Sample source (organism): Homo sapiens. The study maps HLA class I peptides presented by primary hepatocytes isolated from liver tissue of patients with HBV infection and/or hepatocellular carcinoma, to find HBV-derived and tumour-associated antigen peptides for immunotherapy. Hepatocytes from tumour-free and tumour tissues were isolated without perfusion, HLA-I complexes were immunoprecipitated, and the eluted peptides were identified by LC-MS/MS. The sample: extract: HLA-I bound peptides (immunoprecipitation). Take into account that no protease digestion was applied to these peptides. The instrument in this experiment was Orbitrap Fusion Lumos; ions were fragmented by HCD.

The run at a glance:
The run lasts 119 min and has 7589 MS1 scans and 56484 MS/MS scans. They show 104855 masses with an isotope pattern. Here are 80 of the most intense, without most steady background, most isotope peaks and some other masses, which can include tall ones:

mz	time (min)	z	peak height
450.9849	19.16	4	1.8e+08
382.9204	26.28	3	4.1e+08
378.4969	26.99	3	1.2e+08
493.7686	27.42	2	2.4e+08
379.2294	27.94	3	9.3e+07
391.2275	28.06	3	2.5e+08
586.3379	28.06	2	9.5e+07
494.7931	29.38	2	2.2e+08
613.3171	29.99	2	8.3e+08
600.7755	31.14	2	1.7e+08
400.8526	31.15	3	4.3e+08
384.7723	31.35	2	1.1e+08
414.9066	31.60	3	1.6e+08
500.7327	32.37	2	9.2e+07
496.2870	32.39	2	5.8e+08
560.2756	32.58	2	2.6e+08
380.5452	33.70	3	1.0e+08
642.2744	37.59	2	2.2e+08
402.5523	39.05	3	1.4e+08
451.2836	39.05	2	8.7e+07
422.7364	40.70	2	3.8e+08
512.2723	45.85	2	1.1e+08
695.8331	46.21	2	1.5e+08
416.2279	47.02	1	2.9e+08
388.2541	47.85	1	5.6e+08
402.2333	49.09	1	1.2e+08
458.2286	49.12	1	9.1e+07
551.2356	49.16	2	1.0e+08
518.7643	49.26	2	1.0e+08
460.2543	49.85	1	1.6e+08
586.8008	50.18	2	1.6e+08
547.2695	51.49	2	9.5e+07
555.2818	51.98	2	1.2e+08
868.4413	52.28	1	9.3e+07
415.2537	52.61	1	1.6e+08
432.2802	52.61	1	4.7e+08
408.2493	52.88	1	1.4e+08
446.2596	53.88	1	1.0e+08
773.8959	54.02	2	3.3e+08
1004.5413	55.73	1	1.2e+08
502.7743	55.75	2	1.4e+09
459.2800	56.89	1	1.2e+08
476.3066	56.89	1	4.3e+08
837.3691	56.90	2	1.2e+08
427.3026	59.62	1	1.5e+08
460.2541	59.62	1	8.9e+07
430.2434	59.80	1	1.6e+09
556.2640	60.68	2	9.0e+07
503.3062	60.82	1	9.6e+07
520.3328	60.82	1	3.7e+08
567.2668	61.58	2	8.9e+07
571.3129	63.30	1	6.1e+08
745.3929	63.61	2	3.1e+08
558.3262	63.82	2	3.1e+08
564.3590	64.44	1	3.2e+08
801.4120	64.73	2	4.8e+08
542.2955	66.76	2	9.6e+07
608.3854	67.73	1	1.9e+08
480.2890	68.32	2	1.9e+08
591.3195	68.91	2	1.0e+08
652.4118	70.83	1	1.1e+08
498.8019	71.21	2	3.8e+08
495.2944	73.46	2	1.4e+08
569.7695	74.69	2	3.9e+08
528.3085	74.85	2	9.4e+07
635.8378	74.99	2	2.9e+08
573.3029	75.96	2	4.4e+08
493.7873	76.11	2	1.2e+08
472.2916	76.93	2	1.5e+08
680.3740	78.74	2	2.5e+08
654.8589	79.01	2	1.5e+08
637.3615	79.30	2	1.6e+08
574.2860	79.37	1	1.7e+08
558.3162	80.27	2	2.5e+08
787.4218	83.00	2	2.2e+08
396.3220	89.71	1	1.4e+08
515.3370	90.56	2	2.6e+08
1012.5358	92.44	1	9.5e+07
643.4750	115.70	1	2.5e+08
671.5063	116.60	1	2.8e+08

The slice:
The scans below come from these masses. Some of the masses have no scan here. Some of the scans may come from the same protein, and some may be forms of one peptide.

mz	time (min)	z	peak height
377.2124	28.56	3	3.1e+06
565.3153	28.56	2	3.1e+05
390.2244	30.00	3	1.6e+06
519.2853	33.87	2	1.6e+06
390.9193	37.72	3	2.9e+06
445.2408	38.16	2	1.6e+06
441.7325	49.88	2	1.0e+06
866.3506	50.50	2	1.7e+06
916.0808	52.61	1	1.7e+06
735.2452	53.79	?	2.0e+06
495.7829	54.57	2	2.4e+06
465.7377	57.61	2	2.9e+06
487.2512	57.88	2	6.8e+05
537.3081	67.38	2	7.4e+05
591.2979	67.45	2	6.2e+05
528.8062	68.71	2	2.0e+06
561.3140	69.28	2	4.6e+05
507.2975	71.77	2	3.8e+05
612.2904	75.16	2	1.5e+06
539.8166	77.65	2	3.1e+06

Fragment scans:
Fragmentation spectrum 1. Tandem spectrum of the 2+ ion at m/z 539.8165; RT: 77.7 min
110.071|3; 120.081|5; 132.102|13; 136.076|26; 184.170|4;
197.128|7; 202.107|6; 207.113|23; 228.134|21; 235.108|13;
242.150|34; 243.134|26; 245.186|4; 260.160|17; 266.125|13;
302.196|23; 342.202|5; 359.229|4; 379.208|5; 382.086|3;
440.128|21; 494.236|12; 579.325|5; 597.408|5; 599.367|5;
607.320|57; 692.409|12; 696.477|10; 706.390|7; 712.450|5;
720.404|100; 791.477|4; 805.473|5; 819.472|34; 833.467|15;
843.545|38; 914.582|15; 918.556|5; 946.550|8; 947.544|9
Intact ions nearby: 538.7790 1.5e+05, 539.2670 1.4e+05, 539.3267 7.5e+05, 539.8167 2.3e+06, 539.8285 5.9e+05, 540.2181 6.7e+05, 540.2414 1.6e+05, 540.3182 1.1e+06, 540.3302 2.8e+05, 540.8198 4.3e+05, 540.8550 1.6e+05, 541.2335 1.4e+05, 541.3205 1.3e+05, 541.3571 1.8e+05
Assignments:
m/z 132.102: y(1)+ +I
m/z 260.160: y(2)+ +Q
m/z 359.229: y(3)+ +V
m/z 243.134: b(2)+ +IE
m/z 720.404: b(6)+
m/z 819.472: b(7)+ +V
m/z 242.150: y(2)-H2O+
m/z 342.202: y(3)-NH3+
m/z 692.409: a(6)+
m/z 791.477: a(7)+
m/z 110.071: immonium H
Proposed peptide: IENLIHVQI - strong; alternatively HQIDLIVQL - very weak
Another sequence also explains some of the peaks.
Source protein: Procollagen galactosyltransferase 2 (COLGALT2, Q8IYK4)
Looks chimeric with: YAFVRPVIL, 2+, precursor 539.33. Ions: b(2)+ 235.108, y(2)+ 245.186, y(5)+ 597.408, y(6)+ 696.477, b(7)+ 833.467, y(7)+ 843.545, y(8)+ 914.582, b(8)+ 946.550

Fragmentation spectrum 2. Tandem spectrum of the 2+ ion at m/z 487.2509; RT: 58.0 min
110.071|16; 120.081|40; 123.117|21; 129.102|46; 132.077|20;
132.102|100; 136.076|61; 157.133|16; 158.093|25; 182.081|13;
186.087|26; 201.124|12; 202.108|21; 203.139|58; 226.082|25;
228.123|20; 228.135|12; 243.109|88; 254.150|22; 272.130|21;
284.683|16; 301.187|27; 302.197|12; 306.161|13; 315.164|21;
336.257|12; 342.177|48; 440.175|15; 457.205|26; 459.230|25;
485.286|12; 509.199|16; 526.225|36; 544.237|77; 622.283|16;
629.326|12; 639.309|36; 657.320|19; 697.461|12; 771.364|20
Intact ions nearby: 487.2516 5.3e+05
Assignments:
m/z 132.102: y(1)+ +L
m/z 203.139: y(2)+ +A
m/z 243.109: b(2)+ +NQ
m/z 342.177: b(3)+ +V
m/z 457.205: b(4)+ +D
m/z 544.237: b(5)+ +S
m/z 657.320: b(6)+ +I
m/z 771.364: b(7)+ +N
m/z 226.082: b(2)-NH3+
m/z 440.175: b(4)-NH3+
m/z 526.225: b(5)-H2O+
m/z 639.309: b(6)-H2O+
m/z 629.326: a(6)+
m/z 158.093: int. NA-CO
m/z 186.087: int. NA
m/z 201.124: int. SI
m/z 228.135: int. QV
m/z 315.164: int. SIN
Proposed peptide: NQVDSINAL - very strong
Source protein: Phosphatidylinositol 3,4,5-trisphosphate-dependent Rac exchanger 1 protein (PREX1, Q8TCU6)

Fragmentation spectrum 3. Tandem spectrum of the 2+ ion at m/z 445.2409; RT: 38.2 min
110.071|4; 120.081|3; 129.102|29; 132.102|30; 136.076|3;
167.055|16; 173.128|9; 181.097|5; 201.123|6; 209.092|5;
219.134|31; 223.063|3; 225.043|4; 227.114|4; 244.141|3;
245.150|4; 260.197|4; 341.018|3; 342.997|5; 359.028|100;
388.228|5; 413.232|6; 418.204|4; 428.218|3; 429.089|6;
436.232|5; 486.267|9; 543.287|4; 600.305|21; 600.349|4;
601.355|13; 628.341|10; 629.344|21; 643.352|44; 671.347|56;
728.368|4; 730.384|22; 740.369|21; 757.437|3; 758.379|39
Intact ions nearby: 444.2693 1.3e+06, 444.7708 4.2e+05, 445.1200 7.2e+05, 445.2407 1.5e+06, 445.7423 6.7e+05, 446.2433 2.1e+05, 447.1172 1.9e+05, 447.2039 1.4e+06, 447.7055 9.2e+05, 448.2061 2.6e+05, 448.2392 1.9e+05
Assignments:
m/z 132.102: y(1)+ +L
m/z 219.134: y(2)+ +S
m/z 244.141: b(2)+ +SR
m/z 486.267: b(4)+ +LE
m/z 543.287: b(5)+ +G
m/z 600.305: b(6)+ +G
m/z 671.347: b(7)+ +A
m/z 758.379: b(8)+ +S
m/z 201.123: y(2)-H2O+
m/z 227.114: b(2)-NH3+
m/z 740.369: b(8)-H2O+
m/z 643.352: a(7)+
m/z 730.384: a(8)+
m/z 436.232: p-H2O++
Proposed peptide: SRLEGGASL - very strong
Source protein: Phosphatidylinositol 3,4,5-trisphosphate-dependent Rac exchanger 1 protein (PREX1, Q8TCU6)

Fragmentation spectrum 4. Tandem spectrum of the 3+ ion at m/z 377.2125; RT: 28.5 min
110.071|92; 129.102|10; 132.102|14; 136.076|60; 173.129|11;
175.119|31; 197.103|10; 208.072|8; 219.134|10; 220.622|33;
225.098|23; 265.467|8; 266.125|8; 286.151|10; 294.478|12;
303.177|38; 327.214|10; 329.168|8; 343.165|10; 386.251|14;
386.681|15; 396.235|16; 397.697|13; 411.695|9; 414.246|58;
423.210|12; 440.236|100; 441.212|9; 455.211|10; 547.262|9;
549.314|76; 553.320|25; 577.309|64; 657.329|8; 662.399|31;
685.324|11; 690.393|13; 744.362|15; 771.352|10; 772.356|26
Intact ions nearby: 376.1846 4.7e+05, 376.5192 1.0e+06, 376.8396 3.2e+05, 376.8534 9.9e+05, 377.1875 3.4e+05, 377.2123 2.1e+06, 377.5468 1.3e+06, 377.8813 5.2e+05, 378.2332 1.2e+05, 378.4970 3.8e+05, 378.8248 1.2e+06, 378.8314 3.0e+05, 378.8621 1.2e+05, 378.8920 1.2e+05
Assignments:
m/z 175.119: y(1)+ +R
m/z 303.177: y(2)+ +Q
m/z 440.236: y(3)+ +H
m/z 220.622: y(3)++
m/z 553.320: y(4)+ +I
m/z 327.214: b(3)+ +RGL
m/z 414.246: b(4)+ +S
m/z 577.309: b(5)+ +Y
m/z 690.393: b(6)+ +I
m/z 286.151: y(2)-NH3+
m/z 423.210: y(3)-NH3+
m/z 197.103: b(2)-NH3+
m/z 396.235: b(4)-H2O+
m/z 386.251: a(4)+
m/z 549.314: a(5)+
m/z 662.399: a(6)+
m/z 266.125: int. HQ
m/z 110.071: immonium H
m/z 136.076: immonium Y
Proposed peptide: RGLSYIHQR - very strong
Source protein: Cyclin-dependent kinase 14 (CDK14, O94921)

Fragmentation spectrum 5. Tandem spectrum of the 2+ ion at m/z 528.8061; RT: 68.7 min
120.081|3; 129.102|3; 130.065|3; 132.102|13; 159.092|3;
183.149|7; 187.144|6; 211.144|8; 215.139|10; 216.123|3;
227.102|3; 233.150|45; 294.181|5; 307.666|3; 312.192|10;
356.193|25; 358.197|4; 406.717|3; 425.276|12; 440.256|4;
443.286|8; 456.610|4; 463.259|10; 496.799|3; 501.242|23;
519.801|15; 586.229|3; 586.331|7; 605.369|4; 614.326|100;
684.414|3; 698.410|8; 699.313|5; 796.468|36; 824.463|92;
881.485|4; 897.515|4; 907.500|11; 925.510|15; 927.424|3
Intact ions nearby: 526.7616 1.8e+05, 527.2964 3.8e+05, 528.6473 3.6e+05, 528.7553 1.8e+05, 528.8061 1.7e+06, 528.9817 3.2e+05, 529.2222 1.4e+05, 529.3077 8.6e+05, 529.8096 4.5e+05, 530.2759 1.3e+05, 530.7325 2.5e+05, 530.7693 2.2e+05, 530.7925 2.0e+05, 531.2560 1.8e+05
Assignments:
m/z 132.102: y(1)+ +L
m/z 233.150: y(2)+ +T
m/z 443.286: y(4)+ +PL
m/z 501.242: b(4)+
m/z 614.326: b(5)+ +L
m/z 307.666: b(5)++
m/z 356.193: b(6)++ +P
m/z 824.463: b(7)+ +L
m/z 925.510: b(8)+ +T
m/z 463.259: b(8)++
m/z 215.139: y(2)-H2O+
m/z 425.276: y(4)-H2O+
m/z 907.500: b(8)-H2O+
m/z 586.331: a(5)+
m/z 796.468: a(7)+
m/z 897.515: a(8)+
m/z 519.801: p-H2O++
m/z 183.149: int. LP-CO
m/z 211.144: int. LP
m/z 294.181: int. PLT-H2O
m/z 312.192: int. PLT
Proposed peptide: NRTELPLTL - very strong
Source protein: Glutamate-rich WD repeat-containing protein 1 (GRWD1, Q9BQ67)

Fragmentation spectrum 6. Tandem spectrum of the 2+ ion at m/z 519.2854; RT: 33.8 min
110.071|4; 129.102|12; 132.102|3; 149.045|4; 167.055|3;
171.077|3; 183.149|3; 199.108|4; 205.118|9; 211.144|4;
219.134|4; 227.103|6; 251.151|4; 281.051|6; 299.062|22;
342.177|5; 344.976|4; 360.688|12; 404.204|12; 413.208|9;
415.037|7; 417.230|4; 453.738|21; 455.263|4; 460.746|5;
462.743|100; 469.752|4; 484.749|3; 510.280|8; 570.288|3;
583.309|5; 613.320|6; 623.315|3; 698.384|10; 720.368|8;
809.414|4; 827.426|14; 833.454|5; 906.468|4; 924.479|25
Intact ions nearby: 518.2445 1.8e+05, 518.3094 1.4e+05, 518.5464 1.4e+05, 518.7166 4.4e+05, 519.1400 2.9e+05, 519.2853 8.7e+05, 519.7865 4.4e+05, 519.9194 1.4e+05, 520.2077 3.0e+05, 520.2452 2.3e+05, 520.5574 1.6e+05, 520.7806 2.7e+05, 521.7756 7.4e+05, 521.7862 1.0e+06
Assignments:
m/z 205.118: y(2)+ +SV
m/z 342.177: y(3)+ +H
m/z 455.263: y(4)+ +L
m/z 570.288: y(5)+ +D
m/z 698.384: y(6)+ +K
m/z 827.426: y(7)+ +E
m/z 924.479: y(8)+ +P
m/z 462.743: y(8)++
m/z 211.144: b(2)+ +IP
m/z 583.309: b(5)+ +EKD
m/z 833.454: b(7)+ +LH
m/z 417.230: b(7)++
m/z 460.746: b(8)++ +S
m/z 809.414: y(7)-H2O+
m/z 906.468: y(8)-H2O+
m/z 453.738: y(8)-H2O++
m/z 183.149: a(2)+
m/z 510.280: p-H2O++
m/z 199.108: int. PE-CO
m/z 227.103: int. PE
m/z 251.151: int. LH
m/z 720.368: int. PEKDLH
m/z 110.071: immonium H
Proposed peptide: IPEKDLHSV - very strong
Source protein: Polyamine-modulated factor 1 (PMF1, Q6P1K2)

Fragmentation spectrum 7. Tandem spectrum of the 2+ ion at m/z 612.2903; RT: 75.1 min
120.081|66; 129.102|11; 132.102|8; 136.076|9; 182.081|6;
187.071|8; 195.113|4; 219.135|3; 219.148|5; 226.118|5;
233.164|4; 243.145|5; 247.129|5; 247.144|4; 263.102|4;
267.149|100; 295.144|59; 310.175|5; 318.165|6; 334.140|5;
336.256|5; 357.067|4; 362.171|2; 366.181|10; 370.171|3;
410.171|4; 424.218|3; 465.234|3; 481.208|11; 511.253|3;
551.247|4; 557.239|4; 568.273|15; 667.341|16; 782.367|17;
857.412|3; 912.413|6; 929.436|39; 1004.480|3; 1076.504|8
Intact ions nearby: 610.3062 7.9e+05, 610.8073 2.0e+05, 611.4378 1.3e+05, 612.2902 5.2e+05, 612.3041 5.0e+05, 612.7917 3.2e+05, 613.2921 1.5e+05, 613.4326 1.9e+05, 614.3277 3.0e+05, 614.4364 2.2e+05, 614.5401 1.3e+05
Assignments:
m/z 182.081: y(1)+ +Y
m/z 310.175: y(2)+ +K
m/z 424.218: y(3)+ +N
m/z 511.253: y(4)+ +S
m/z 568.273: y(5)+ +G
m/z 667.341: y(6)+ +V
m/z 782.367: y(7)+ +D
m/z 929.436: y(8)+ +F
m/z 1076.504: y(9)+ +F
m/z 295.144: b(2)+ +FF
m/z 557.239: b(4)+ +FD
m/z 551.247: y(5)-NH3+
m/z 912.413: y(8)-NH3+
m/z 267.149: a(2)+
m/z 243.145: int. NK
m/z 263.102: int. FD
m/z 362.171: int. FDV
m/z 410.171: int. FFD
m/z 120.081: immonium F
m/z 136.076: immonium Y
Proposed peptide: FFFDVGSNKY - very strong
Source protein: Transcriptional activator protein Pur-alpha (PURA, Q00577)

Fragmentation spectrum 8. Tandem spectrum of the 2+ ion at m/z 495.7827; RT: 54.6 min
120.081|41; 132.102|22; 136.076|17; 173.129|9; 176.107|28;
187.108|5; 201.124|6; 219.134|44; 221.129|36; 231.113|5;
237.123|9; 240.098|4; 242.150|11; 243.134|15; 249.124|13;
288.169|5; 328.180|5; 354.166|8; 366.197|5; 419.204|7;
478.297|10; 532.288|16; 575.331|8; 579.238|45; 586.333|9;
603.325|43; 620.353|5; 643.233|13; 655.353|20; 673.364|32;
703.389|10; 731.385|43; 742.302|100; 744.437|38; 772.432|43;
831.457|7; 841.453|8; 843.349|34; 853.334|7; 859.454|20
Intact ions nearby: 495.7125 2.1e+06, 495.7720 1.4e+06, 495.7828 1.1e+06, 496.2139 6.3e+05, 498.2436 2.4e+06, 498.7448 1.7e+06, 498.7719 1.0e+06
Assignments:
m/z 132.102: y(1)+ +L
m/z 219.134: y(2)+ +S
m/z 586.333: b(5)+
m/z 673.364: b(6)+ +S
m/z 772.432: b(7)+ +V
m/z 201.124: y(2)-H2O+
m/z 655.353: b(6)-H2O+
m/z 328.180: b(6)-H2O++
m/z 841.453: b(8)-H2O+
m/z 744.437: a(7)+
Proposed peptide: QRSTLSVSL - very strong
Source protein: Phosphatidylinositol 3,4,5-trisphosphate-dependent Rac exchanger 1 protein (PREX1, Q8TCU6)

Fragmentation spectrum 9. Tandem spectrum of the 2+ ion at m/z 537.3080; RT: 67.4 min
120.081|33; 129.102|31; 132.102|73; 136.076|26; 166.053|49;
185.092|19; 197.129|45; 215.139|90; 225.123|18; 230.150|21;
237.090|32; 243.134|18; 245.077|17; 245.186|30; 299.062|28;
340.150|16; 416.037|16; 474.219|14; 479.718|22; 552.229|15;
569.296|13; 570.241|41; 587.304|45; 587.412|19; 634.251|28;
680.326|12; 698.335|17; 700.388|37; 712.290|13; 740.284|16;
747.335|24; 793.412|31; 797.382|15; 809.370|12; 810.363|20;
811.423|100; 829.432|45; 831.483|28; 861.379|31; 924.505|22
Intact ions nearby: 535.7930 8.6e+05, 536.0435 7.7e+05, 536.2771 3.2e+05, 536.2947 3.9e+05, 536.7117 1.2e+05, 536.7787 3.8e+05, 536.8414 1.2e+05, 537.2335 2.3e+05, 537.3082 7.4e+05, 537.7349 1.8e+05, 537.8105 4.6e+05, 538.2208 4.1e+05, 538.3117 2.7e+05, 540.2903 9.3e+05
Assignments:
m/z 132.102: y(1)+ +L
m/z 245.186: y(2)+ +I
m/z 587.412: y(5)+ +TKI
m/z 831.483: y(7)+ +DE
m/z 243.134: b(2)+ +EL
m/z 829.432: b(7)+
m/z 225.123: b(2)-H2O+
m/z 340.150: b(3)-H2O+
m/z 570.241: b(5)-H2O+
m/z 698.335: b(6)-H2O+
m/z 811.423: b(7)-H2O+
m/z 924.505: b(8)-H2O+
m/z 215.139: a(2)+
m/z 230.150: int. TK
m/z 245.077: int. DE
m/z 474.219: int. DETK
Proposed peptide: ELDETKIIL - very strong
Source protein: Synaptobrevin homolog YKT6 (YKT6, O15498)

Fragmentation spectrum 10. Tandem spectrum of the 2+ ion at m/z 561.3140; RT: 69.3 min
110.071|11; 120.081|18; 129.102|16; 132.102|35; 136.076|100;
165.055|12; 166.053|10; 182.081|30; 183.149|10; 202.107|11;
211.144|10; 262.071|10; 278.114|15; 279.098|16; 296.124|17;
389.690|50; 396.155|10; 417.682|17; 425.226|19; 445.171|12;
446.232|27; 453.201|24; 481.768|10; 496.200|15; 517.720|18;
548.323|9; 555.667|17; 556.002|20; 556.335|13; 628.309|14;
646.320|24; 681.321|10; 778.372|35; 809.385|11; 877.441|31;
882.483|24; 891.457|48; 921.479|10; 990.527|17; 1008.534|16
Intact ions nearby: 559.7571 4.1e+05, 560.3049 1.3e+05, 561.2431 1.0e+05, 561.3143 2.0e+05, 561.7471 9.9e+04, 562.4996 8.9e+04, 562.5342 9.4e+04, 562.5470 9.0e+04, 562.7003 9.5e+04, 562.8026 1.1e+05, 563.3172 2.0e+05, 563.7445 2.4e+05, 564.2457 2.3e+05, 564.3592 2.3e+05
Assignments:
m/z 132.102: y(1)+ +L
m/z 1008.534: y(9)+
m/z 211.144: b(2)+ +IP
m/z 548.323: b(5)+ +ISH
m/z 891.457: b(8)+ +IDD
m/z 446.232: b(8)++
m/z 990.527: b(9)+ +V
m/z 183.149: a(2)+
m/z 110.071: immonium H
Proposed peptide: IPISHIDDVL - very strong
Source protein: Nucleolar pre-ribosomal-associated protein 1 (URB1, O60287)

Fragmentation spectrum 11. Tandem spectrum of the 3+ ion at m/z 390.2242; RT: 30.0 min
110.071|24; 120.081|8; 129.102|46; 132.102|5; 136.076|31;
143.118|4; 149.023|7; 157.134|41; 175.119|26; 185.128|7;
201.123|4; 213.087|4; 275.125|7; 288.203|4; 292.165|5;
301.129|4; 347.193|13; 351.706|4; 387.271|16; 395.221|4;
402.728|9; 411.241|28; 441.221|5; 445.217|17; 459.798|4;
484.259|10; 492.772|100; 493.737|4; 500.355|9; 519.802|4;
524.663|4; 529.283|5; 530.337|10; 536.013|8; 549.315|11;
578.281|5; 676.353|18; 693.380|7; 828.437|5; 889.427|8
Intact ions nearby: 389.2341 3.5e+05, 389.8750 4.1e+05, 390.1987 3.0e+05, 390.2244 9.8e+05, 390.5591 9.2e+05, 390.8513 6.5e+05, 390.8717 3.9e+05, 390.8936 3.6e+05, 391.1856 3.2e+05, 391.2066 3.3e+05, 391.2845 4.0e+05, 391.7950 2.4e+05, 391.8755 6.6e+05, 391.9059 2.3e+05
Assignments:
m/z 175.119: y(1)+ +R
m/z 693.380: y(5)+
m/z 347.193: y(5)++
m/z 411.241: y(6)++ +K
m/z 492.772: y(7)++ +Y
m/z 549.315: y(8)++ +I
m/z 185.128: b(2)+ +AI
m/z 529.283: y(4)-NH3+
m/z 676.353: y(5)-NH3+
m/z 402.728: y(6)-NH3++
m/z 484.259: y(7)-NH3++
m/z 157.134: a(2)+
m/z 292.165: int. YK
m/z 120.081: immonium F
m/z 136.076: immonium Y
Proposed peptide: AIYKFQSRR - very strong
Source protein: Probable U3 small nucleolar RNA-associated protein 11 (UTP11, Q9Y3A2)

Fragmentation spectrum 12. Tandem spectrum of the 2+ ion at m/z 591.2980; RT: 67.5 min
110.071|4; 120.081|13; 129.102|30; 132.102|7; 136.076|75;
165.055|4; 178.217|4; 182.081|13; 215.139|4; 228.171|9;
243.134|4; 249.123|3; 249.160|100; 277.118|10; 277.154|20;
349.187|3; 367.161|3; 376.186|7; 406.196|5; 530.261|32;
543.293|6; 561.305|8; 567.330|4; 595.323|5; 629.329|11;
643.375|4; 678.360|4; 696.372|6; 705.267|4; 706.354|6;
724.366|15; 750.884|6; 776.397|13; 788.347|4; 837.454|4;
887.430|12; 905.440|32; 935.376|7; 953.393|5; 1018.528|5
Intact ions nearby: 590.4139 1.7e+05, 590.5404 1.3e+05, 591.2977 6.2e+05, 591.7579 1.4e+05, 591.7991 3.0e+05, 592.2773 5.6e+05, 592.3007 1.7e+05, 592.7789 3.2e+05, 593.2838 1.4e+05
Assignments:
m/z 182.081: y(1)+ +Y
m/z 530.261: y(4)+ +KGY
m/z 629.329: y(5)+ +V
m/z 776.397: y(6)+ +F
m/z 905.440: y(7)+ +E
m/z 1018.528: y(8)+ +I
m/z 277.154: b(2)+ +YI
m/z 406.196: b(3)+ +E
m/z 837.454: b(7)+
m/z 887.430: y(7)-H2O+
m/z 249.160: a(2)+
m/z 215.139: int. IE-CO
m/z 228.171: int. VK
m/z 243.134: int. IE
m/z 249.123: int. EF-CO
m/z 277.118: int. EF
m/z 349.187: int. KGY
m/z 376.186: int. EFV
m/z 120.081: immonium F
m/z 136.076: immonium Y
Proposed peptide: YIEFVKGYY - very strong
Source protein: Malectin (MLEC, Q14165)

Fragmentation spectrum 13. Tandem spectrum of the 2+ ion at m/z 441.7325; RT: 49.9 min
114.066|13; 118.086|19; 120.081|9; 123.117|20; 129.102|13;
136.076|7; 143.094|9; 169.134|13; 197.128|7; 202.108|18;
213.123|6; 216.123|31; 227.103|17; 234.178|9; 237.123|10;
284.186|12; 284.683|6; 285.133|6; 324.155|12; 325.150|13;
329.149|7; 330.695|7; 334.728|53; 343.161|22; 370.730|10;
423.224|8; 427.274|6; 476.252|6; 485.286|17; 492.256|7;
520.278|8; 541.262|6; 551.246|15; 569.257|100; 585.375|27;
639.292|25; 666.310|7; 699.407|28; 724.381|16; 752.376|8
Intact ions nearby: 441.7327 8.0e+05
Assignments:
m/z 118.086: y(1)+ +V
m/z 343.161: b(4)+
m/z 569.257: b(6)+ +PE
m/z 666.310: b(7)+ +P
m/z 325.150: b(4)-H2O+
m/z 551.246: b(6)-H2O+
m/z 541.262: a(6)+
m/z 324.155: int. PEP
m/z 423.224: int. PEPV
Proposed peptide: SPSAPEPVV - strong; alternatively AVGDPEPVV - very weak; alternatively VENPEVPV - very weak
Another sequence also explains some of the peaks.
Source protein: SEC14-like protein 1 (SEC14L1, Q92503)

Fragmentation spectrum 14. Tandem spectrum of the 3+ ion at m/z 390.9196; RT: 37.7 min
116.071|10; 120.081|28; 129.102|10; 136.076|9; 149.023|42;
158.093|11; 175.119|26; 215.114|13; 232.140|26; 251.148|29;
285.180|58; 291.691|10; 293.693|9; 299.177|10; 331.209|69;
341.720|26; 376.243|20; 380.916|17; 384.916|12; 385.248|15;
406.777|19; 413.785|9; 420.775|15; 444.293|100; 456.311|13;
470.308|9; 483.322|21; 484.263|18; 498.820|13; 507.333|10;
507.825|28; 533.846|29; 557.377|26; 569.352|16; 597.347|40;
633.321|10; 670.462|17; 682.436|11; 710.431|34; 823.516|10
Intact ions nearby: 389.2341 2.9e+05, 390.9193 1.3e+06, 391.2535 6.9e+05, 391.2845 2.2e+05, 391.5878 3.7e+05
Assignments:
m/z 175.119: y(1)+ +R
m/z 232.140: y(2)+ +G
m/z 331.209: y(3)+ +V
m/z 444.293: y(4)+ +L
m/z 557.377: y(5)+ +I
m/z 670.462: y(6)+ +L
m/z 413.785: y(7)++ +R
m/z 251.148: b(4)++
m/z 420.775: b(7)++ +LIL
m/z 470.308: b(8)++ +V
m/z 498.820: b(9)++ +G
m/z 158.093: y(1)-NH3+
m/z 215.114: y(2)-NH3+
m/z 483.322: y(8)-NH3++
m/z 533.846: y(9)-NH3++
m/z 484.263: b(4)-NH3+
m/z 597.347: b(5)-NH3+
m/z 299.177: b(5)-NH3++
m/z 710.431: b(6)-NH3+
m/z 823.516: b(7)-NH3+
m/z 384.916: p-H2O+++
m/z 385.248: p-NH3+++
Proposed peptide: STRRLILVGR - very strong
Source protein: GTPase IMAP family member 1 (GIMAP1, Q8WWP7)

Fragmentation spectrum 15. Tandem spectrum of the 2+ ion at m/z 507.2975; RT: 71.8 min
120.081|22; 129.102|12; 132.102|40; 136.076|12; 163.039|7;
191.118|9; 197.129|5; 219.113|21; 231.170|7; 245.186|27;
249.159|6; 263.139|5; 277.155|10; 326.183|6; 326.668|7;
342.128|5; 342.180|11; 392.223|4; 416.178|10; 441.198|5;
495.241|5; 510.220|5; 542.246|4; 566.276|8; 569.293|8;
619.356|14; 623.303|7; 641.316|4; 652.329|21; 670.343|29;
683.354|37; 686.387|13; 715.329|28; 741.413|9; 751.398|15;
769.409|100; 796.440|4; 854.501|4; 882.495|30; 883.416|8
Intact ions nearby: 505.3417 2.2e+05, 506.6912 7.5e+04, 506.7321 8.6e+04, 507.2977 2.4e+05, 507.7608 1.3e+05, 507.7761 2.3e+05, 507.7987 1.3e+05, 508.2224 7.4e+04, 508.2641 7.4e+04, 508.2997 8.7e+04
Assignments:
m/z 132.102: y(1)+ +L
m/z 245.186: y(2)+ +L
m/z 569.293: b(5)+
m/z 670.343: b(6)+ +T
m/z 769.409: b(7)+ +V
m/z 882.495: b(8)+ +L
m/z 652.329: b(6)-H2O+
m/z 326.668: b(6)-H2O++
m/z 751.398: b(7)-H2O+
m/z 741.413: a(7)+
m/z 854.501: a(8)+
m/z 441.198: int. PDDI
m/z 542.246: int. PDDIT
m/z 641.316: int. PDDITV
Proposed peptide: KPDDITVLL - weak; alternatively KPEDVTVIL - weak
Another sequence also explains some of the peaks.
Source protein: Protein phosphatase PTC7 homolog (PPTC7, Q8NI37), if the peptide is right

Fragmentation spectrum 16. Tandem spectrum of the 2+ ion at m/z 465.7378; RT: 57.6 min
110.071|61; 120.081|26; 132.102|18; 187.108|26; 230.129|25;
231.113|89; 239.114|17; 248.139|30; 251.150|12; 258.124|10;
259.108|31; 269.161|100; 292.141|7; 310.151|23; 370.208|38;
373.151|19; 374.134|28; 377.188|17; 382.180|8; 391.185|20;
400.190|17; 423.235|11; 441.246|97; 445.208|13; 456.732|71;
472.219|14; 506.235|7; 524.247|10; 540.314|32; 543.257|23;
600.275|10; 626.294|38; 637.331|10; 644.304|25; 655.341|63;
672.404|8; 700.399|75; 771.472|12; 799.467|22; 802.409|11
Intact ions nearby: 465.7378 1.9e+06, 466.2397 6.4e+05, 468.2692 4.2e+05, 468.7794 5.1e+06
Assignments:
m/z 132.102: y(1)+ +L
m/z 269.161: y(2)+ +H
m/z 370.208: y(3)+ +T
m/z 441.246: y(4)+ +A
m/z 540.314: y(5)+ +V
m/z 655.341: y(6)+ +D
m/z 802.409: y(7)+ +F
m/z 400.190: b(7)++
m/z 251.150: y(2)-H2O+
m/z 423.235: y(4)-H2O+
m/z 637.331: y(6)-H2O+
m/z 258.124: b(2)-H2O+
m/z 259.108: b(2)-NH3+
m/z 373.151: b(3)-H2O+
m/z 374.134: b(3)-NH3+
m/z 472.219: b(4)-H2O+
m/z 543.257: b(5)-H2O+
m/z 644.304: b(6)-H2O+
m/z 391.185: b(7)-H2O++
m/z 248.139: a(2)+
m/z 456.732: p-H2O++
m/z 239.114: int. TH
m/z 292.141: int. ATH-H2O
m/z 310.151: int. ATH
m/z 110.071: immonium H
m/z 120.081: immonium F
Proposed peptide: QFDVATHL - very strong
Source protein: Probable U3 small nucleolar RNA-associated protein 11 (UTP11, Q9Y3A2)

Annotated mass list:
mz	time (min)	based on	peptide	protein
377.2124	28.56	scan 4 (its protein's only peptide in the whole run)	RGLSYIHQR	CDK14 (rests on one peptide)
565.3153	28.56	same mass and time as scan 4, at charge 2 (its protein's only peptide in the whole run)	RGLSYIHQR	CDK14 (rests on one peptide)
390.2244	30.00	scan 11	AIYKFQSRR	UTP11
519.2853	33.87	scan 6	IPEKDLHSV	PMF1
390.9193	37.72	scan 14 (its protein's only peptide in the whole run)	STRRLILVGR	GIMAP1 (rests on one peptide)
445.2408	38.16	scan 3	SRLEGGASL	PREX1
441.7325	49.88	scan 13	SPSAPEPVV	SEC14L1
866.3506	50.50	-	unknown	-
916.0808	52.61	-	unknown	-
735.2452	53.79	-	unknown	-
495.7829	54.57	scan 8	QRSTLSVSL	PREX1
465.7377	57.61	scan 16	QFDVATHL	UTP11
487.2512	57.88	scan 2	NQVDSINAL	PREX1
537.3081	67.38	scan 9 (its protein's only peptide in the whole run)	ELDETKIIL	YKT6 (rests on one peptide)
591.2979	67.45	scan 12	YIEFVKGYY	MLEC
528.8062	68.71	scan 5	NRTELPLTL	GRWD1
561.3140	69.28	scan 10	IPISHIDDVL	URB1
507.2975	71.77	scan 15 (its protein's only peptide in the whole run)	KPDDITVLL (only a guess)	PPTC7, if the peptide is right (rests on one peptide)
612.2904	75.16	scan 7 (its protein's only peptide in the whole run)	FFFDVGSNKY	PURA (rests on one peptide)
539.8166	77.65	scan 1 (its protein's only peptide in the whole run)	IENLIHVQI	COLGALT2 (rests on one peptide)

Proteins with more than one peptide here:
- Scans 2, 3 and 8: 3 peptides of Phosphatidylinositol 3,4,5-trisphosphate-dependent Rac exchanger 1 protein (PREX1, Q8TCU6). These scans cover residues 1227-1235, 1453-1461 and 1588-1596 of its 1659 residues.
- Scans 11 and 16: 2 peptides of Probable U3 small nucleolar RNA-associated protein 11 (UTP11, Q9Y3A2). These scans cover residues 148-155 and 243-251 of its 253 residues.